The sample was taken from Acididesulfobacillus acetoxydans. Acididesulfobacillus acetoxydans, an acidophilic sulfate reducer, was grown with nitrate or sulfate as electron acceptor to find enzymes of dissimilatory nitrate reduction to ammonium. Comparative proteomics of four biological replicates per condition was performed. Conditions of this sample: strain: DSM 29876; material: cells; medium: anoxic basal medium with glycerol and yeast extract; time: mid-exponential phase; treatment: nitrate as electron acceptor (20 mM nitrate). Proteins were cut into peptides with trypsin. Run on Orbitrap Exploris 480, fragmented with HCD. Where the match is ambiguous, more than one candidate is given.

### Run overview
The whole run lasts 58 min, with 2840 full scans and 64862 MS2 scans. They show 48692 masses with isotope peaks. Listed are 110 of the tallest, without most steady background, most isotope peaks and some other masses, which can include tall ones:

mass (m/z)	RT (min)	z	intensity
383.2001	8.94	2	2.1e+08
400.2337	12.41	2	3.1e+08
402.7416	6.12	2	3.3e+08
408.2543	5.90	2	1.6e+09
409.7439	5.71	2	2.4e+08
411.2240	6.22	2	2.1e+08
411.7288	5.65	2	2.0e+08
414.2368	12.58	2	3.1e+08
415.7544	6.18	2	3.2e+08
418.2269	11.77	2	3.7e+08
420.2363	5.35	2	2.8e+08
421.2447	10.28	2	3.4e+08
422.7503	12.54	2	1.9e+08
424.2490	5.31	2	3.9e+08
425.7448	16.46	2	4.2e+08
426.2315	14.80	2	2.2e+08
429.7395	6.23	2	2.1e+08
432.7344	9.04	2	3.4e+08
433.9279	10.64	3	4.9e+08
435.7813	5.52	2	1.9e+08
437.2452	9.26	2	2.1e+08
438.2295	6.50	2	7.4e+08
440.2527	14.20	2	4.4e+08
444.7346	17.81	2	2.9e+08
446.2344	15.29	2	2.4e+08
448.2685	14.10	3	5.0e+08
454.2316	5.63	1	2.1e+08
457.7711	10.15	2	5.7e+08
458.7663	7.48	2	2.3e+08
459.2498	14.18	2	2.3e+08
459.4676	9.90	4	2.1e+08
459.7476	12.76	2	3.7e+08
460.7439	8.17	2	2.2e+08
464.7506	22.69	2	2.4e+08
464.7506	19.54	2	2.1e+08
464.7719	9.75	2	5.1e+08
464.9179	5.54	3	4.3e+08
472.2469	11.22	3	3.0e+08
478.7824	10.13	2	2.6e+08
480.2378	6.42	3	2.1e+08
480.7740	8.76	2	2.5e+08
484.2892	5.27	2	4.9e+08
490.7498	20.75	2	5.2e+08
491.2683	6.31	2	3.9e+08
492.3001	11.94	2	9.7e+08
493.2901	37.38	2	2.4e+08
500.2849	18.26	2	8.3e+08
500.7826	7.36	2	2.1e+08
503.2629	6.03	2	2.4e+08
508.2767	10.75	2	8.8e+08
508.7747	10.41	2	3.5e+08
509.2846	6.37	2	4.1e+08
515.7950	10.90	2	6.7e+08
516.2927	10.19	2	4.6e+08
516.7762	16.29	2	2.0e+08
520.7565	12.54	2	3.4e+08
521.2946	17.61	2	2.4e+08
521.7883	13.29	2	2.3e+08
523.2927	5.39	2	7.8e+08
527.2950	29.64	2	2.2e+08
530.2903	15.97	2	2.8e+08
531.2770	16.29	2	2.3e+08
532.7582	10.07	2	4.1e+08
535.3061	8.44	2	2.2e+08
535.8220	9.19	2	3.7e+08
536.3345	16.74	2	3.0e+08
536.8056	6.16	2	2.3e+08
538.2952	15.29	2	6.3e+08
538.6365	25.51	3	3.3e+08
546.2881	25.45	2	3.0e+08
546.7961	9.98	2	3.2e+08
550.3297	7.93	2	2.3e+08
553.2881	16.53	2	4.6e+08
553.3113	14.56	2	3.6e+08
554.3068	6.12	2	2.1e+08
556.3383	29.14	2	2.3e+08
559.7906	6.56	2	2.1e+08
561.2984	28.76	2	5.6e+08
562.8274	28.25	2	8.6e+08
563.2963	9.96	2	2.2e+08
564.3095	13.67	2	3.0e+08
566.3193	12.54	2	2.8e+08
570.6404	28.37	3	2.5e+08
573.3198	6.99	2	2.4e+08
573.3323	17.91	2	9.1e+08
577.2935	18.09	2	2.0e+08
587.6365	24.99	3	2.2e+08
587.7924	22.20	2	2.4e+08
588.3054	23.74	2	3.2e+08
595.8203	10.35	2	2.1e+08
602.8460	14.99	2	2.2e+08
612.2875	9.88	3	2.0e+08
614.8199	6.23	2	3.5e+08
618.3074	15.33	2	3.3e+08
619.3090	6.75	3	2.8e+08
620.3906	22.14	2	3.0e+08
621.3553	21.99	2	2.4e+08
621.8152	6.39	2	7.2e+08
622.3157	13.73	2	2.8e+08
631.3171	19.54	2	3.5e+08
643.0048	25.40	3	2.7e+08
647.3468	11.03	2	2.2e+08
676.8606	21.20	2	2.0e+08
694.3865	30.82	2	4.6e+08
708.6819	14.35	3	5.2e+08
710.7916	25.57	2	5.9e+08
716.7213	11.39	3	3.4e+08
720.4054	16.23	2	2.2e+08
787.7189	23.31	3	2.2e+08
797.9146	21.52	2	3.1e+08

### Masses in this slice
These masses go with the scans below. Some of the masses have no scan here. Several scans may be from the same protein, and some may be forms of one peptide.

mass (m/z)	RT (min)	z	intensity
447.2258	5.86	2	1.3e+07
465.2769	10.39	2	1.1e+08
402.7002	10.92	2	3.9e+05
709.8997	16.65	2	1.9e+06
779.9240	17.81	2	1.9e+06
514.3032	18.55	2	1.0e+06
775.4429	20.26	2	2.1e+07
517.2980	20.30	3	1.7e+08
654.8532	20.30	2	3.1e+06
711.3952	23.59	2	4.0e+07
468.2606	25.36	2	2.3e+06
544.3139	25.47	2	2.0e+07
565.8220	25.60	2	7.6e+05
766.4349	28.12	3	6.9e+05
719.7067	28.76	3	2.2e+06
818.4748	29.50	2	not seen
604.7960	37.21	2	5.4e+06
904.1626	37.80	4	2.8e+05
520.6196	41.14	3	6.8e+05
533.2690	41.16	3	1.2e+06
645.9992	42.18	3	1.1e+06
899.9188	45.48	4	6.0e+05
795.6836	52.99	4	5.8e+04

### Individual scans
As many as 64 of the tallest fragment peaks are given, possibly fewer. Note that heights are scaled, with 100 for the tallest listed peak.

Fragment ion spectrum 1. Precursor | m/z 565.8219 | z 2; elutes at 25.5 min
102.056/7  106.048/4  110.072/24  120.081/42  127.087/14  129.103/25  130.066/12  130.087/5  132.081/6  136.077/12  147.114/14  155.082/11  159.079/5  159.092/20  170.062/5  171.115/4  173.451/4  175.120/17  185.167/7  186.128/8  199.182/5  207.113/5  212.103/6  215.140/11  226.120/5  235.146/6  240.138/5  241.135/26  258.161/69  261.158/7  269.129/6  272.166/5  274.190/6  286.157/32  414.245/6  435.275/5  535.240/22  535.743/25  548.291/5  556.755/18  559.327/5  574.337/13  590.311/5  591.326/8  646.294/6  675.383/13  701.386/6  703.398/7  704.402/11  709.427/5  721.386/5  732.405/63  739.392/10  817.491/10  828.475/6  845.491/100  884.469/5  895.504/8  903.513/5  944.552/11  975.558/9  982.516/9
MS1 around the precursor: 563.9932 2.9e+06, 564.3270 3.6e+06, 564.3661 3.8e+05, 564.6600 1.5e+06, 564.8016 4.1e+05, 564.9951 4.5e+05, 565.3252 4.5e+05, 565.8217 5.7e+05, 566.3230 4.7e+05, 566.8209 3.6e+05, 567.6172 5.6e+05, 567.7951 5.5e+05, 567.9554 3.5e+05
Assignments:
175.120,y1
574.337,y6
675.383,y7
732.405,y8
845.491,y9
944.552,y10
286.157,b2
414.245,y9-H2O^2+
258.161,a2
159.079,GT internal
171.115,IG internal
215.140,LT internal
159.092,immonium W
Candidate: WVIGTGGALTR - firm, 99%

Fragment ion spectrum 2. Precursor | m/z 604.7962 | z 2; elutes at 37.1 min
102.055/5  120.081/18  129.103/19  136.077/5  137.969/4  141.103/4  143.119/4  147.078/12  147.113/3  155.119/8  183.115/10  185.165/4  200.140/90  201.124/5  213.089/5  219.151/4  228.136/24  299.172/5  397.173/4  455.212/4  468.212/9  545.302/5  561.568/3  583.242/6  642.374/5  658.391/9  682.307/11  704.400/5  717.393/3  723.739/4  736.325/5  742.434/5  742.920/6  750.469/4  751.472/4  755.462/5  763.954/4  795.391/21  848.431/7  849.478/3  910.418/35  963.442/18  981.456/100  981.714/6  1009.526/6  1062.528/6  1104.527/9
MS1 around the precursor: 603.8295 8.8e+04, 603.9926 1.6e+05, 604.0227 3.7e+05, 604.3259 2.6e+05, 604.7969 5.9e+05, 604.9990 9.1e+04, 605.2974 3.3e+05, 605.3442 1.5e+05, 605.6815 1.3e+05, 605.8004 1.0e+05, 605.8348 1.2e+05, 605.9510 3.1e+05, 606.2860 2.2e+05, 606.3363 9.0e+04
Assignments: no assignments
Candidate: no peptide assigned

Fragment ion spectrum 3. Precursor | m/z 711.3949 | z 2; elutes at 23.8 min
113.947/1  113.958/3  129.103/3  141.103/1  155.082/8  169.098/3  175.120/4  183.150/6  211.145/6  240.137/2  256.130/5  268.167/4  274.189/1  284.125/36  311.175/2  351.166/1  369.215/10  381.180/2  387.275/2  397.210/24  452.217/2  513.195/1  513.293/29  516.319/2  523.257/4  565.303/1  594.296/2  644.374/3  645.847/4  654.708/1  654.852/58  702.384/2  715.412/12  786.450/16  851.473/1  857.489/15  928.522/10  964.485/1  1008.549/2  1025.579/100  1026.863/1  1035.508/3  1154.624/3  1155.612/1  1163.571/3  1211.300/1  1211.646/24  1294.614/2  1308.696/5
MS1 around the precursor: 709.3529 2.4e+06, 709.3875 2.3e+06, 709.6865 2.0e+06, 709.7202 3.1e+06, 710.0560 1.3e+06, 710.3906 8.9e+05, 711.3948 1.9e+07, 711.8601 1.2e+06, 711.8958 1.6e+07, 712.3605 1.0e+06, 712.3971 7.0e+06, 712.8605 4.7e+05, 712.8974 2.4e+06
Assignments:
175.120,y1
274.189,y2
387.275,y3
516.319,y4
644.374,y5
715.412,y6
786.450,y7
857.489,y8
928.522,y9
1025.579,y10
513.293,y10^2+
1154.624,y11
1211.646,y12
1308.696,y13
654.852,y13^2+
211.145,b2
268.167,b3
397.210,b4
565.303,b6
1035.508,b11
1008.549,y10-NH3
645.847,y13-H2O^2+
183.150,a2
369.215,a4
702.384,precursor-H2O^2+
141.103,PA-CO internal
155.082,PG internal
169.098,PA internal
240.137,PAA internal
284.125,PGE internal
311.175,PAAA internal
381.180,PGEP internal
452.217,PGEPA internal
523.257,PGEPAA internal
Candidate: IPGEPAAAAQELVR - firm, 99%

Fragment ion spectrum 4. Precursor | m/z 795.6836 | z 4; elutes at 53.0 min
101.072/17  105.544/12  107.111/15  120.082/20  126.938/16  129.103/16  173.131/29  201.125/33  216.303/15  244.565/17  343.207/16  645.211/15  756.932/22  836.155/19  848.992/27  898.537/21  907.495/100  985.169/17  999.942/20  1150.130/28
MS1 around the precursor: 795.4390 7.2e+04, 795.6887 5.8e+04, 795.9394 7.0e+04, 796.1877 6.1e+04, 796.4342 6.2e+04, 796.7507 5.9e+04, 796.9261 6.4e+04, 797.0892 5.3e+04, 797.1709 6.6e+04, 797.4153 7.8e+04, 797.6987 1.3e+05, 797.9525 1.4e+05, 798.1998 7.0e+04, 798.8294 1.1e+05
Assignments: no assignments
Candidate: no peptide assigned

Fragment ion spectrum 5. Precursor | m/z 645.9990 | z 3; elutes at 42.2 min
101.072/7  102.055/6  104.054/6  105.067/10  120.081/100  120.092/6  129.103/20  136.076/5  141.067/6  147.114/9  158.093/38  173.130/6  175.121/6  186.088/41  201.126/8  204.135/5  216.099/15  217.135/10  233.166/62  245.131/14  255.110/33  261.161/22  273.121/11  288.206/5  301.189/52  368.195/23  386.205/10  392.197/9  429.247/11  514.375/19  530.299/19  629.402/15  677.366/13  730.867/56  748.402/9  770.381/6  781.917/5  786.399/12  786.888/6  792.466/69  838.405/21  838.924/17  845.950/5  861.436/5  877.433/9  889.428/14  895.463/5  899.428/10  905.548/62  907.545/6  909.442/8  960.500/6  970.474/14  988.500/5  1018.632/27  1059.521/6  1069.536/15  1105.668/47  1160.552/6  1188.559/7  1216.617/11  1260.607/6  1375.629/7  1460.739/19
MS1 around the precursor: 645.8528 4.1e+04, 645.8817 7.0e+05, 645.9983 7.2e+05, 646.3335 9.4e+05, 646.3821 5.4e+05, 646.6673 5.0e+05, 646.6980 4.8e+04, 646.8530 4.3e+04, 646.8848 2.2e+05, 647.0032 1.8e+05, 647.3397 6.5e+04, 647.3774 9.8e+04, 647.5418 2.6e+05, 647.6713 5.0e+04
Assignments: no assignments
Candidate: none found

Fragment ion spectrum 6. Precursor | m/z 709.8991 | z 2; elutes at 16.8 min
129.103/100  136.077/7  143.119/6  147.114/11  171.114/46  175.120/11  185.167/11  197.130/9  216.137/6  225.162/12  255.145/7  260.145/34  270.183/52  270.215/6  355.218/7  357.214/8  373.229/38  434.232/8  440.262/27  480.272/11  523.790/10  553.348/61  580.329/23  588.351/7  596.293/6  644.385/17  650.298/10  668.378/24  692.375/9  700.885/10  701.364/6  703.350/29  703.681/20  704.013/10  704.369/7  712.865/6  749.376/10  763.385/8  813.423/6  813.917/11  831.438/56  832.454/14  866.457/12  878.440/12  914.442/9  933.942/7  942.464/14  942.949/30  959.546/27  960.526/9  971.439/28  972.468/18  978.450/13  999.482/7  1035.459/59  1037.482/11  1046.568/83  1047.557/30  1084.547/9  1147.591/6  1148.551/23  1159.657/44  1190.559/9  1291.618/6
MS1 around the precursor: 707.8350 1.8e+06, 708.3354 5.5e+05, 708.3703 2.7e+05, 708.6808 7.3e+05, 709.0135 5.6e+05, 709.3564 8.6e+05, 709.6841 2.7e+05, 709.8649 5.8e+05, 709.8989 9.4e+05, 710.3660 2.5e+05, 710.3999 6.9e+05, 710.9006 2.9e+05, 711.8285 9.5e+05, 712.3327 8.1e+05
Assignments:
175.120,y1
440.262,y4
553.348,y5
668.378,y6
831.438,y7
959.546,y8
480.272,y8^2+
1046.568,y9
523.790,y9^2+
1159.657,y10
580.329,y10^2+
644.385,y11^2+
260.145,b2
373.229,b3
588.351,b5
866.457,b7
255.145,y2-NH3
813.423,y7-H2O
355.218,b3-H2O
700.885,precursor-H2O^2+
216.137,SK internal
136.077,immonium Y
Candidate: MKISKYDLPAPR - firm, 99%

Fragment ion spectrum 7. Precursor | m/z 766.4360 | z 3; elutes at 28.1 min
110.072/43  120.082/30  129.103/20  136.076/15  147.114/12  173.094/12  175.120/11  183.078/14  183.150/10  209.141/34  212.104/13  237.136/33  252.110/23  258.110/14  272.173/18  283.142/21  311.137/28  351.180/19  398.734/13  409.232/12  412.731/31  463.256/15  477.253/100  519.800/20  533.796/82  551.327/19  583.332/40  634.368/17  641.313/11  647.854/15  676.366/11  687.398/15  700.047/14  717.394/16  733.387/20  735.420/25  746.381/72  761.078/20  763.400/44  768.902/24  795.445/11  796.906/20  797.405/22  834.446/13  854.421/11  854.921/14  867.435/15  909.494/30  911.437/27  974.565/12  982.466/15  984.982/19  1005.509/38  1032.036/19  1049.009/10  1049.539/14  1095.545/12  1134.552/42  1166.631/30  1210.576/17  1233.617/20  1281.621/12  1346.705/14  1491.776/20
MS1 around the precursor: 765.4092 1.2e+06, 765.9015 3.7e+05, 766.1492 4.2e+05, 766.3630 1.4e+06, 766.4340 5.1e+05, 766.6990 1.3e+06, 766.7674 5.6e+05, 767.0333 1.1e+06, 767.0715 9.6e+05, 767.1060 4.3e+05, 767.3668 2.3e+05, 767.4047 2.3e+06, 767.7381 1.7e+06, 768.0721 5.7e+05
Assignments:
175.120,y1
272.173,y2
409.232,y3
795.445,y7
909.494,y8
1166.631,y11
252.110,b2
351.180,b3
634.368,b6
735.420,b7
110.072,immonium H
Candidate: NHVLGITPISVGSLNSSLVHPR - good, 90%
Probable second peptide in the scan: HVLHTVHELVEGNAPDYQIK, 3+, precursor 767.07. Ions: y1 147.114, b2 237.136, b6 687.398, y6 763.400, y9 1005.509, y10 1134.552, y11 1233.617, y12 1346.705

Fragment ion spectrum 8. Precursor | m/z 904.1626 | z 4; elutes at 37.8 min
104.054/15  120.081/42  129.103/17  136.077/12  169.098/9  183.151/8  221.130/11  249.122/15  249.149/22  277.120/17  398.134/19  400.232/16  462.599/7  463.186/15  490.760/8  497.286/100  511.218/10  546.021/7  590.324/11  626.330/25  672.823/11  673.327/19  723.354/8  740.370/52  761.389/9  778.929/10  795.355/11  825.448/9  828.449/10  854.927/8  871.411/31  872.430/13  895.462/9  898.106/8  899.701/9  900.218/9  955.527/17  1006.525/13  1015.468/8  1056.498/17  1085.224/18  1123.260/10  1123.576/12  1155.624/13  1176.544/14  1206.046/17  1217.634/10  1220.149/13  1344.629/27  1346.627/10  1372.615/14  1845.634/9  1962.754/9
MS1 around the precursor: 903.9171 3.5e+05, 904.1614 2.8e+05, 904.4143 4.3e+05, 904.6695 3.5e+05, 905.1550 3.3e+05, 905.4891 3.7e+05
Assignments:
400.232,y4
497.286,y5
249.149,y5^2+
626.330,y6
740.370,y7
871.411,y8
1056.498,y10
1206.046,b21^2+
723.354,y7-NH3
398.134,b4-H2O
511.218,b5-H2O
104.054,immonium M
120.081,immonium F
Candidate: EGNDLWN(deam)EMKESGVIDKM(ox)SMVFGQMNEPPGAR - speculative, 30%; or EGNDLWNEMKESGVIDKMSM(ox)VFGQMNEPPGAR with an M+1 precursor - speculative, 15%; or EGNDLWNEMKESGVIDKM(ox)SMVFGQMNEPPGAR with an M+1 precursor - speculative, 10%

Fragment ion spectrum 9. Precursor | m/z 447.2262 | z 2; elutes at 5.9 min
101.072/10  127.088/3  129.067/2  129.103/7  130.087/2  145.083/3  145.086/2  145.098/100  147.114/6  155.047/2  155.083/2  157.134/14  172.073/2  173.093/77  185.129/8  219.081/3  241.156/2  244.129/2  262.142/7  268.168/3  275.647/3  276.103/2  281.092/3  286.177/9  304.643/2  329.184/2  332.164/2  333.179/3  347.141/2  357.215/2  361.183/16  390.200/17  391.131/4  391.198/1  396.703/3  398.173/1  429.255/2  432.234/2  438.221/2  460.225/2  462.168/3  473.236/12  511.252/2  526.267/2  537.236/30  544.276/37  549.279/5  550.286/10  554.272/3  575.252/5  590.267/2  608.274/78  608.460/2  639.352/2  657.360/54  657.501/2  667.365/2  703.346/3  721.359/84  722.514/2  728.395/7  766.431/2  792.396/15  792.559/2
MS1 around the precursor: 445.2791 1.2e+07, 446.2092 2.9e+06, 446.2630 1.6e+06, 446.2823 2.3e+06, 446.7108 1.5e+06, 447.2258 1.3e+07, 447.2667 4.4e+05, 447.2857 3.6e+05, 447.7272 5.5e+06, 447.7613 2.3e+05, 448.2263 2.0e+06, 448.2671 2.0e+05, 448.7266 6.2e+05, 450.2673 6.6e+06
Assignments:
147.114,y1
262.142,y2
333.179,y3
390.200,y4
537.236,y5
608.274,y6
304.643,y6^2+
721.359,y7
361.183,y7^2+
792.396,y8
396.703,y8^2+
173.093,b2
286.177,b3
357.215,b4
129.103,y1-H2O
130.087,y1-NH3
244.129,y2-H2O
473.236,y5-CH4SO
544.276,y6-CH4SO
590.267,y6-H2O
657.360,y7-CH4SO
703.346,y7-H2O
329.184,y7-CH4SO^2+
728.395,y8-CH4SO
155.083,b2-H2O
268.168,b3-H2O
145.098,a2
438.221,precursor-H2O^2+
101.072,GA-CO internal
129.067,GA internal
157.134,AL-CO internal
185.129,AL internal
219.081,AM(ox) internal
276.103,AM(ox)G internal
332.164,LAM(ox) internal
347.141,AM(ox)GA internal
391.131,M(ox)GAD internal
Candidate: TALAM(ox)GADK - firm, 99%

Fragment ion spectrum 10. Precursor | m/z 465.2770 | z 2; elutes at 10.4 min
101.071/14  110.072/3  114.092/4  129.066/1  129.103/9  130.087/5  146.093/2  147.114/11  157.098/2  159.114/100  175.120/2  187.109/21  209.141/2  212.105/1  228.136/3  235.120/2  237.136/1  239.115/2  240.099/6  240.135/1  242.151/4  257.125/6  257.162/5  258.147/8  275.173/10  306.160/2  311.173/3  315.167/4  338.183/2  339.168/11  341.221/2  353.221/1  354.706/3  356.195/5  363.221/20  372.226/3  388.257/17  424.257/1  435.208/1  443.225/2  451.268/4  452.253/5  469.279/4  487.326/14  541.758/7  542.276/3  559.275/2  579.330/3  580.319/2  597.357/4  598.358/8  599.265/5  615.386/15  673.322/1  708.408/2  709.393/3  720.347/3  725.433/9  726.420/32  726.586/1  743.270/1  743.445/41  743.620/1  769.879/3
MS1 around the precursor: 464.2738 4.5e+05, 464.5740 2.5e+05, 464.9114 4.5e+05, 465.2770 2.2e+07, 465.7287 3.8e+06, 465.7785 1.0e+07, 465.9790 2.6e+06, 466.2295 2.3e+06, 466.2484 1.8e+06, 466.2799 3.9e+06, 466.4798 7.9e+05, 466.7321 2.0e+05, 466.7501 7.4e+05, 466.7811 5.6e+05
Assignments:
147.114,y1
275.173,y2
388.257,y3
487.326,y4
615.386,y5
743.445,y6
372.226,y6^2+
187.109,b2
315.167,b3
443.225,b4
129.103,y1-H2O
130.087,y1-NH3
257.162,y2-H2O
258.147,y2-NH3
598.358,y5-NH3
726.420,y6-NH3
159.114,a2
228.136,VQ internal
242.151,LQ internal
257.125,QQ internal
341.221,QVL internal
356.195,VQQ internal
469.279,QQVL internal
101.071,immonium Q
Candidate: SVQQVLQK - firm, 99%

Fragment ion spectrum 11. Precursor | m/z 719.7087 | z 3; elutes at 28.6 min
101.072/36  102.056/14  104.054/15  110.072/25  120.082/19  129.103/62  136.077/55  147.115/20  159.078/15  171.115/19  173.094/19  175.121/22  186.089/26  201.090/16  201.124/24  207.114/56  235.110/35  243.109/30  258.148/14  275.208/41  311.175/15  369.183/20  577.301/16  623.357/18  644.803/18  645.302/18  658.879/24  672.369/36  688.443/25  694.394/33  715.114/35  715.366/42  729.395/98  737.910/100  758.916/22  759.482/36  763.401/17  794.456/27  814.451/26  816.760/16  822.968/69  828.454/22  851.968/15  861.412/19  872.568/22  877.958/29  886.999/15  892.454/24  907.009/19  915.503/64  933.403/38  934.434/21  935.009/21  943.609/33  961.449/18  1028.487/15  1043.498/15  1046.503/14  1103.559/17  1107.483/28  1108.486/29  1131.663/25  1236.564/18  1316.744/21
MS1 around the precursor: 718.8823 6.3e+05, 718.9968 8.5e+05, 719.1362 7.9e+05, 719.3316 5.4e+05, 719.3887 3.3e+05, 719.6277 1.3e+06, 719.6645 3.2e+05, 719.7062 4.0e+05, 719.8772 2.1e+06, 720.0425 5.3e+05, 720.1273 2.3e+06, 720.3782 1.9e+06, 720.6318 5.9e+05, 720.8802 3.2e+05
Assignments:
175.121,y1
672.369,y6
729.395,y7
828.454,y8
915.503,y9
1028.487,b11
101.072,immonium Q
102.056,immonium E
104.054,immonium M
Candidate: GMQATNTGGPITISVGPETLGR - good, 90%
Probable second peptide in the scan: TPGVDMSTGSLGQGLSAANGMALAGKLDKK, 4+, precursor 719.62. Ions: y1 147.115, y2 275.208, y6 688.443, y7 759.482, b10 933.403, y11 1131.663, y13 1316.744

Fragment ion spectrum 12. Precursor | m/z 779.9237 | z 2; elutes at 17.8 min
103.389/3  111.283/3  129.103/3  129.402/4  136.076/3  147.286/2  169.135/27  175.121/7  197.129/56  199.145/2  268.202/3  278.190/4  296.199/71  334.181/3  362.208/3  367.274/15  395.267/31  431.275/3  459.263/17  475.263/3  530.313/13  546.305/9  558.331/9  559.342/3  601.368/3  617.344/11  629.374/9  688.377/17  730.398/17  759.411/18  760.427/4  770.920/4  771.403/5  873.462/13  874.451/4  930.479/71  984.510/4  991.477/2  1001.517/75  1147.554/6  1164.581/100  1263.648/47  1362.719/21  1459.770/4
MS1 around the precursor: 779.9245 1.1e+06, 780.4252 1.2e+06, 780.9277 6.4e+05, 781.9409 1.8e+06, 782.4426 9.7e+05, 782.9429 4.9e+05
Assignments:
175.121,y1
475.263,y4
546.305,y5
617.344,y6
688.377,y7
759.411,y8
873.462,y9
930.479,y10
1001.517,y11
1164.581,y12
1263.648,y13
1362.719,y14
1459.770,y15
730.398,y15^2+
197.129,b2
296.199,b3
395.267,b4
558.331,b5
629.374,b6
1147.554,y12-NH3
278.190,b3-H2O
169.135,a2
268.202,a3
367.274,a4
770.920,precursor-H2O^2+
771.403,precursor-NH3^2+
199.145,VV internal
362.208,VVY internal
459.263,PVVY internal
136.076,immonium Y
Candidate: VPVVYAGNAAAANSVR - firm, 99%

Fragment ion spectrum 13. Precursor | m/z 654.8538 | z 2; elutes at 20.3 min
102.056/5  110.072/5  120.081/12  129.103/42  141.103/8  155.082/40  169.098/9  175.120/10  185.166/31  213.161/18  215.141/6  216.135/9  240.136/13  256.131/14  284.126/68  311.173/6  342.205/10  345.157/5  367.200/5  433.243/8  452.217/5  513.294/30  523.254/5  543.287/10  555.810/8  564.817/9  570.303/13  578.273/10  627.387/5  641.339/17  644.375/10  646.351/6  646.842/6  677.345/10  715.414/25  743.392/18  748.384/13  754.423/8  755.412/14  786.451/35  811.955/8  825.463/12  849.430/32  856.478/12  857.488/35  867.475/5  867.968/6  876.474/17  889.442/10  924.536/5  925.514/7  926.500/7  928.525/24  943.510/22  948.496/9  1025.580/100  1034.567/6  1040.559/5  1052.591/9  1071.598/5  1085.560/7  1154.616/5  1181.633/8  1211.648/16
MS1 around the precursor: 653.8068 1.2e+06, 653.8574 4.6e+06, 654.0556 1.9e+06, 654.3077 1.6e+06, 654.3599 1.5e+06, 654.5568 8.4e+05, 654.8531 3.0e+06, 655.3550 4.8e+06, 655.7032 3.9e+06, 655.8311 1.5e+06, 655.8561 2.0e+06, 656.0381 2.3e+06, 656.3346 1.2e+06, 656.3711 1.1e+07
Compared with scan 3, the neutral mass is about 113.08 Da lighter. Recurring here: that scan's y6, y7, y8, y9, y10, y10^2+, y11 and y12. Shifted by that mass: that scan's b3 to 155.082 (b2 here), b4 to 284.126 (b3 here), b6 to 452.217 (b5 here).
Assignments:
175.120,y1
644.375,y5
715.414,y6
786.451,y7
857.488,y8
928.525,y9
1025.580,y10
513.294,y10^2+
1154.616,y11
1211.648,y12
155.082,b2
284.126,b3
452.217,b5
523.254,b6
256.131,a3
141.103,PA-CO internal
169.098,PA internal
185.166,LV-CO internal
213.161,LV internal
240.136,PAA internal
311.173,PAAA internal
342.205,ELV internal
102.056,immonium E
Candidate: PGEPAAAAQELVR - firm, 99%

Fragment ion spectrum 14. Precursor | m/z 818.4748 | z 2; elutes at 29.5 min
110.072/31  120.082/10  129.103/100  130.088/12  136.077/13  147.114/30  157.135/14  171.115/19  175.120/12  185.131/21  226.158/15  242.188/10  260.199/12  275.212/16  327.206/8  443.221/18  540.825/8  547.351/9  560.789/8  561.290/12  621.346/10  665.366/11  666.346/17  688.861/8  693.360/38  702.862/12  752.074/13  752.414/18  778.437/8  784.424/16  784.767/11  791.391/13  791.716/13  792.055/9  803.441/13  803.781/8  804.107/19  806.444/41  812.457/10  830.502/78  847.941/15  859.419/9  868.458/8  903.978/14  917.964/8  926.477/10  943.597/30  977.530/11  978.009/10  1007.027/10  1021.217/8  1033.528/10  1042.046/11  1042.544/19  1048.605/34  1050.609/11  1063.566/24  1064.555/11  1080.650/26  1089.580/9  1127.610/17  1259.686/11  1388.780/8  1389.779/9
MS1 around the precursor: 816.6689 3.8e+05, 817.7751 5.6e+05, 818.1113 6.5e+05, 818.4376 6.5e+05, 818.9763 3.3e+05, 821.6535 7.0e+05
Assignments:
147.114,y1
260.199,y2
547.351,y5
830.502,y8
943.597,y9
1080.650,y10
540.825,y10^2+
185.131,b2
443.221,b4
693.360,b6
806.444,b7
1089.580,b10
688.861,b13^2+
129.103,y1-H2O
130.088,y1-NH3
242.188,y2-H2O
1259.686,b12-H2O
157.135,a2
665.366,a6
110.072,immonium H
Candidate: LAEELHLPSVSTVLK - firm, 99%

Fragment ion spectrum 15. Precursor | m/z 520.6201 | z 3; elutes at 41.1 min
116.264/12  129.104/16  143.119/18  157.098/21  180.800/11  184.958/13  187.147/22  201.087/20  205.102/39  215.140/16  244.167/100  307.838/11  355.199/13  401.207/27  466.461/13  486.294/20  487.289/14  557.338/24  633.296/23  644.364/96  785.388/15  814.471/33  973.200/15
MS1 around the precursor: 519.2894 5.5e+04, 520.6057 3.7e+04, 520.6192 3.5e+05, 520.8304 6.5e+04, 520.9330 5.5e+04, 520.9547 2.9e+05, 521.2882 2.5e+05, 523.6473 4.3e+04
Assignments:
244.167,y2
486.294,y4
557.338,y5
644.364,y6
814.471,y8
633.296,b6
129.104,y1-H2O
355.199,y3-H2O
785.388,b8-H2O
205.102,a2
187.147,TL-CO internal
215.140,TL internal
401.207,TLAD internal
Candidate: TMTLADLGLSALEPK - good, 90%

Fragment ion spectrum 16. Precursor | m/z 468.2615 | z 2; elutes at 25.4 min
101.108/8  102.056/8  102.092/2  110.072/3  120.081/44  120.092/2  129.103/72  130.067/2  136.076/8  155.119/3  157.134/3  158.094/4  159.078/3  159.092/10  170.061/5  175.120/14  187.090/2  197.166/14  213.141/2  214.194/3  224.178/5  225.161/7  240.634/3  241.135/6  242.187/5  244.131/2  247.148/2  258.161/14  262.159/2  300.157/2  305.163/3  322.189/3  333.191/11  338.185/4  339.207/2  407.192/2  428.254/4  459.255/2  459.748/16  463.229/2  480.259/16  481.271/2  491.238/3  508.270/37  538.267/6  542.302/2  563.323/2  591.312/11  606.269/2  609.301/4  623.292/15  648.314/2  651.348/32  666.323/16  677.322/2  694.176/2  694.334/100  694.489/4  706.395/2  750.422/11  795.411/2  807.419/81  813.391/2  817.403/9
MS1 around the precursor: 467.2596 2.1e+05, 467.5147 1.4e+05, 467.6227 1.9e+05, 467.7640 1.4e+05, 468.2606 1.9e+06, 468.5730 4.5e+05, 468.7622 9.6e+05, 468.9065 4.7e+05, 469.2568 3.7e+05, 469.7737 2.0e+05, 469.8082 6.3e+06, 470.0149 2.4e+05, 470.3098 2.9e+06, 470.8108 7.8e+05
Assignments:
175.120,y1
322.189,y2
508.270,y3
623.292,y4
694.334,y5
807.419,y6
242.187,b2
428.254,b4
158.094,y1-NH3
305.163,y2-NH3
491.238,y3-NH3
606.269,y4-NH3
224.178,b2-H2O
225.161,b2-NH3
101.108,a1
214.194,a2
459.255,precursor-H2O^2+
459.748,precursor-NH3^2+
300.157,LAD internal
120.081,immonium F
159.092,immonium W
Candidate: KLADWFR - firm, 99%
Probable second peptide in the scan: KDLAYFGEFGTR, 3+, precursor 468.57. Ions: b2 244.131, y3 333.191, y4 480.259, y5 609.301, y6 666.323, b7 795.411, y7 813.391

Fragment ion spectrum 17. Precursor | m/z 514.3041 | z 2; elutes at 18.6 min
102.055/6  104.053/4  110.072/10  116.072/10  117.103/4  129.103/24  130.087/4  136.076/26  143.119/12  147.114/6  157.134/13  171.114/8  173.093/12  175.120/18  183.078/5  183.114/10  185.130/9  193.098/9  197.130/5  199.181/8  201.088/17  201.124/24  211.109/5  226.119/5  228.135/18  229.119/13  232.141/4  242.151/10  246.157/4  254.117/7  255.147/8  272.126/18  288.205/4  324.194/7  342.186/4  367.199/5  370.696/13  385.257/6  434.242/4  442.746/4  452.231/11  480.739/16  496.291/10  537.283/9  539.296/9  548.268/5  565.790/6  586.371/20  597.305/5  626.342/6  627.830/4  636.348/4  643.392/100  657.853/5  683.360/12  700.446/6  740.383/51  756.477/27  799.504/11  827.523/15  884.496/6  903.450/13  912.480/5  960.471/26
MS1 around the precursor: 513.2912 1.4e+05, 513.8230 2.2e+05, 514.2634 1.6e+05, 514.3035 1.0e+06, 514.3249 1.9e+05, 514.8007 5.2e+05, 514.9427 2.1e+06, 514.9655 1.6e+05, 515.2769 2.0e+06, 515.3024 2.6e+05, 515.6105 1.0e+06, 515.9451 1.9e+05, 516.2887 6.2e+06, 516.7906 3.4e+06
Assignments:
175.120,y1
288.205,y2
586.371,y6
643.392,y7
756.477,y8
827.523,y9
201.088,b2
272.126,b3
183.078,b2-H2O
254.117,b3-H2O
367.199,b4-H2O
102.055,a1
173.093,a2
228.135,GAV internal
242.151,ALG internal
Candidate: EAALGAGAVLR - firm, 99%
Probable second peptide in the scan: EVLAGLGYGGSGHVAR, 3+, precursor 514.94. Ions: b2 229.119, y2 246.157, y6 626.342, y7 683.360, y8 740.383, y9 903.450, y10 960.471

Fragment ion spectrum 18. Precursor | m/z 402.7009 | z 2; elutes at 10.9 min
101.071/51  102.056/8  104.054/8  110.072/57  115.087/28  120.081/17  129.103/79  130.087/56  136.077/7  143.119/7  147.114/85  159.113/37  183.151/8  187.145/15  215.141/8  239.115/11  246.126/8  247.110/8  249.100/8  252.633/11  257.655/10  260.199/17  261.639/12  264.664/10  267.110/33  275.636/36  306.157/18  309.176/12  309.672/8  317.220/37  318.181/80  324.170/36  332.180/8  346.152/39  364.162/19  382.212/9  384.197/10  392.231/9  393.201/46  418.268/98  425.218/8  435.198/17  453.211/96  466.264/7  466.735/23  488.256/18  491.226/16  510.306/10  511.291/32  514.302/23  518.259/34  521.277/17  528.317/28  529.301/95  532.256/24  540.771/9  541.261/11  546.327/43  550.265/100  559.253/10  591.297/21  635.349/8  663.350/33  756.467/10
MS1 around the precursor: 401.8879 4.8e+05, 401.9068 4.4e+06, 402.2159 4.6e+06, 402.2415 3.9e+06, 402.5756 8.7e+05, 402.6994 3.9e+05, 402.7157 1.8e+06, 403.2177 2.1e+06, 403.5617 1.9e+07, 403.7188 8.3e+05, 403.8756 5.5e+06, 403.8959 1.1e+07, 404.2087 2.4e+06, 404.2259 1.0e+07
Assignments: no assignments
Candidate: no peptide assigned
Several fragments fit a peptide of similar m/z: SVHEPLQTGLK, 3+, precursor 403.56. Ions: y1 147.114, y2 260.199, y3 317.220, y4 418.268, b4 453.211, y5 546.327, b5 550.265, b6 663.350

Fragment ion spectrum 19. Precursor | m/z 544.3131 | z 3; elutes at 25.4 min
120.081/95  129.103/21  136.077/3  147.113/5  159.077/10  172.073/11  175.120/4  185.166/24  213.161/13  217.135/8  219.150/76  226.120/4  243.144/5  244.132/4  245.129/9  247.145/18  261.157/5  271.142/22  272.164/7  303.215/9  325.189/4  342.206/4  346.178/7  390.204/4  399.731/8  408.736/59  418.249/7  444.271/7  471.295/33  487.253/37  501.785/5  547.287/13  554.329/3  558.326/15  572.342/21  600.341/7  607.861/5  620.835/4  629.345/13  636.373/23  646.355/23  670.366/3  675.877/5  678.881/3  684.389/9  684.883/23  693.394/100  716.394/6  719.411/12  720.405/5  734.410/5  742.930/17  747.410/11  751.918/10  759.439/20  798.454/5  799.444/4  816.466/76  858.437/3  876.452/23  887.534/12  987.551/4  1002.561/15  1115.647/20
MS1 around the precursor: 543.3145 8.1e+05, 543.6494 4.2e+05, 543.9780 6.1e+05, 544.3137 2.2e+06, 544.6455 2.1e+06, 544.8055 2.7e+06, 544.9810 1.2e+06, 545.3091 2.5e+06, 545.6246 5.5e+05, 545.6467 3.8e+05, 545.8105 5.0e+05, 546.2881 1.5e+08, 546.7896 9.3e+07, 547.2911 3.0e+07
Assignments: no assignments
Candidate: not identified
Several fragments fit a peptide of similar m/z: FVNGVLDKLVEDRK, 3+, precursor 544.65. Ions: y1 147.113, b2 247.145, y2 303.215, y4 547.287, y5 646.355, y6 759.439, y7 887.534, y8 1002.561, y9 1115.647

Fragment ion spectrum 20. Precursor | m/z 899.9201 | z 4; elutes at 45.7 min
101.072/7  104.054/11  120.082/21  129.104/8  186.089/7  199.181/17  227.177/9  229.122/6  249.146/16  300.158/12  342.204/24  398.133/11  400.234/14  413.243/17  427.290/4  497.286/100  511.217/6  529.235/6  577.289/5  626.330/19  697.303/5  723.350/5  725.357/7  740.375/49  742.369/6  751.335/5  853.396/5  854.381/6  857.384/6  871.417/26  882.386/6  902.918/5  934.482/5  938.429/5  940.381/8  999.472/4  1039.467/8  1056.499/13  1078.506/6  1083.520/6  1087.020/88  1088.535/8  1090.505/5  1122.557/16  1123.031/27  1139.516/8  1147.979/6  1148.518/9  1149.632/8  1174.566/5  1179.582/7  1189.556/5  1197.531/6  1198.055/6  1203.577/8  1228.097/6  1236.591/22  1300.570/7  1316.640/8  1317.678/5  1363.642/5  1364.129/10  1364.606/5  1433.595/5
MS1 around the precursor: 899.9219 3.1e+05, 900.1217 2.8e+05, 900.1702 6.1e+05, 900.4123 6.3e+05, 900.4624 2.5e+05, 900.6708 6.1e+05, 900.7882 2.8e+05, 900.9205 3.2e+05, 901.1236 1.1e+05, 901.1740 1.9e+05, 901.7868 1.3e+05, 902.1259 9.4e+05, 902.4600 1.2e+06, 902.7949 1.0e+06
Assignments:
400.234,y4
497.286,y5
249.146,y5^2+
626.330,y6
740.375,y7
871.417,y8
999.472,y9
1056.499,y10
1203.577,y11
529.235,b5
1433.595,b12
1197.531,b21^2+
1363.642,b24^2+
723.350,y7-NH3
853.396,y8-H2O
854.381,y8-NH3
1039.467,y10-NH3
398.133,b4-H2O
511.217,b5-H2O
697.303,b6-H2O
940.381,b8-H2O
1139.516,b20-NH3^2+
186.089,GQ internal
229.122,DL internal
101.072,immonium Q
104.054,immonium M
120.082,immonium F
Candidate: EGNDLWNEMKESGVIDKMSMVFGQMNEPPGAR - good, 90%

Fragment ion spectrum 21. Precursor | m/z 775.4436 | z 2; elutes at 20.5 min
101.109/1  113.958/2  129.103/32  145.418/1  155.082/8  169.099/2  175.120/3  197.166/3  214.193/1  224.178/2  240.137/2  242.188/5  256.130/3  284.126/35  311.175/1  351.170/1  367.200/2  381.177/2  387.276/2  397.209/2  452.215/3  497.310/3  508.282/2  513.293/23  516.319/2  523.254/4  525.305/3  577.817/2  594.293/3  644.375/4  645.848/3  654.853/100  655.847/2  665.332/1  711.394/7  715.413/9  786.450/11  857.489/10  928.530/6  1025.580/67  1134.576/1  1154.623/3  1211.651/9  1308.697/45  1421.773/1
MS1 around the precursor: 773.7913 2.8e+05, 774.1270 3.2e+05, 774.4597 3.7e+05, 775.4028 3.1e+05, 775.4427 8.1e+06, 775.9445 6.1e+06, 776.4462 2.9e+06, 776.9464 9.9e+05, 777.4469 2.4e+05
Against scan 3, this peptide measures about 128.10 Da heavier. Shared peaks include that scan's y8, y9, y10, y10^2+, y11, y12, y13 and y13^2+. Shifted by that mass: that scan's b4 to 525.305 (b5 here).
Assignments:
175.120,y1
387.276,y3
516.319,y4
644.375,y5
715.413,y6
786.450,y7
857.489,y8
928.530,y9
1025.580,y10
513.293,y10^2+
1154.623,y11
577.817,y11^2+
1211.651,y12
1308.697,y13
654.853,y13^2+
1421.773,y14
711.394,y14^2+
242.188,b2
525.305,b5
645.848,y13-H2O^2+
224.178,b2-H2O
508.282,b5-NH3
101.109,a1
214.193,a2
497.310,a5
155.082,PG internal
169.099,PA internal
240.137,PAA internal
284.126,PGE internal
311.175,PAAA internal
381.177,PGEP internal
397.209,IPGE internal
452.215,PGEPA internal
523.254,PGEPAA internal
Candidate: KIPGEPAAAAQELVR - firm, 99%

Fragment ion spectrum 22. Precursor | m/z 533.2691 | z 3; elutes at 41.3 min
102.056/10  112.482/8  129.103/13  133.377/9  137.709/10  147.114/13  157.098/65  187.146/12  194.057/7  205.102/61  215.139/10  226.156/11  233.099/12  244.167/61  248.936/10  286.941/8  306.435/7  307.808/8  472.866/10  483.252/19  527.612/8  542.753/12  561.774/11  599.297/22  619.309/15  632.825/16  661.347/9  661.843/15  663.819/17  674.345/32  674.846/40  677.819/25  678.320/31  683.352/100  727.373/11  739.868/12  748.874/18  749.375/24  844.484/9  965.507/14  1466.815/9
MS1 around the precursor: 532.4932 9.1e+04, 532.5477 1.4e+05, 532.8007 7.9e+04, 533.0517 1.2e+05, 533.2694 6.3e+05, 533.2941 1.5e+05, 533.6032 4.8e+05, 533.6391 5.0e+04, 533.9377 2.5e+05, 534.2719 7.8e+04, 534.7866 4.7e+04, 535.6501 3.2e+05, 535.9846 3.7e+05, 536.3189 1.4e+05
Assignments:
147.114,y1
244.167,y2
965.507,y9
483.252,y9^2+
632.825,y12^2+
683.352,y13^2+
748.874,y14^2+
233.099,b2
129.103,y1-H2O
226.156,y2-H2O
674.345,y13-H2O^2+
674.846,y13-NH3^2+
739.868,y14-H2O^2+
205.102,a2
187.146,TL-CO internal
215.139,TL internal
749.375,y14^2+ M+1
Candidate: TMTLADLGLSALEPK and a calcium ion in place of two protons (+37.947 Da), position not fixed by the fragments - tentative, 40%

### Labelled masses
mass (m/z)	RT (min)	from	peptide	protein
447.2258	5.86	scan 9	TALAM(ox)GADK	Electron transfer flavoprotein subunit beta (A0A8S0X370)
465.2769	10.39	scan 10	SVQQVLQK	atpD
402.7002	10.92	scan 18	unknown	-
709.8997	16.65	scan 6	MKISKYDLPAPR	Electron transfer flavoprotein subunit beta (A0A8S0X370)
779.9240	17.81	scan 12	VPVVYAGNAAAANSVR	Protein MutL (A0A8S0W6W6)
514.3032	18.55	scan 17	EAALGAGAVLR	Protein MutL (A0A8S0W6W6)
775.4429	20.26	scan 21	KIPGEPAAAAQELVR	Electron transfer flavoprotein subunit beta (A0A8S0X370)
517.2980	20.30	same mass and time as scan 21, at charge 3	KIPGEPAAAAQELVR	Electron transfer flavoprotein subunit beta (A0A8S0X370)
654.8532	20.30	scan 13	PGEPAAAAQELVR	Electron transfer flavoprotein subunit beta (A0A8S0X370)
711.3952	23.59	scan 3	IPGEPAAAAQELVR	Electron transfer flavoprotein subunit beta (A0A8S0X370)
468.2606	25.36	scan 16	KLADWFR	Protein MutL (A0A8S0W6W6)
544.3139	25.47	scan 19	unknown	-
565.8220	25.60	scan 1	WVIGTGGALTR	Protein MutL (A0A8S0W6W6)
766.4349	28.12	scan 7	NHVLGITPISVGSLNSSLVHPR	RadC-like JAB domain protein (A0A8S0W632)
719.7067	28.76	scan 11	GMQATNTGGPITISVGPETLGR	atpD
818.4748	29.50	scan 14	LAEELHLPSVSTVLK	Electron transfer flavoprotein subunit beta (A0A8S0X370)
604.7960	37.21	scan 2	unknown	-
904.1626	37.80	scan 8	EGNDLWN(deam)EMKESGVIDKM(ox)SMVFGQMNEPPGAR (only a guess)	atpD, if the peptide is right
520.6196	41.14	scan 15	TMTLADLGLSALEPK	Electron transfer flavoprotein subunit beta (A0A8S0X370)
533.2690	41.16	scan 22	TMTLADLGLSALEPK with a calcium ion in place of two protons (+37.947 Da); the site is not settled (only a guess)	Electron transfer flavoprotein subunit beta (A0A8S0X370), if the peptide is right
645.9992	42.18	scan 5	unknown	-
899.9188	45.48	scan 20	EGNDLWNEMKESGVIDKMSMVFGQMNEPPGAR	atpD
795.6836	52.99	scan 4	unknown	-

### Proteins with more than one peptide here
- Scans 1, 12, 16 and 17: 4 peptides of Protein MutL (DEACI_0851, A0A8S0W6W6). These scans cover residues 102-112, 155-161, 167-182 and 385-395 of its 456 residues.
- Scans 3, 6, 9, 13, 14, 15 and 21: 7 peptides of Electron transfer flavoprotein subunit beta (DEACI_0459, A0A8S0X370). These scans cover residues 72-80, 131-145, 203-229 and 234-248 of its 257 residues. Scan 22 may belong here too.
- Scans 10, 11 and 20: 3 peptides of ATP synthase subunit beta (atpD, A0A8S0XAE2). These scans cover residues 68-89, 188-219 and 363-370 of its 465 residues. Scan 8 may belong here too.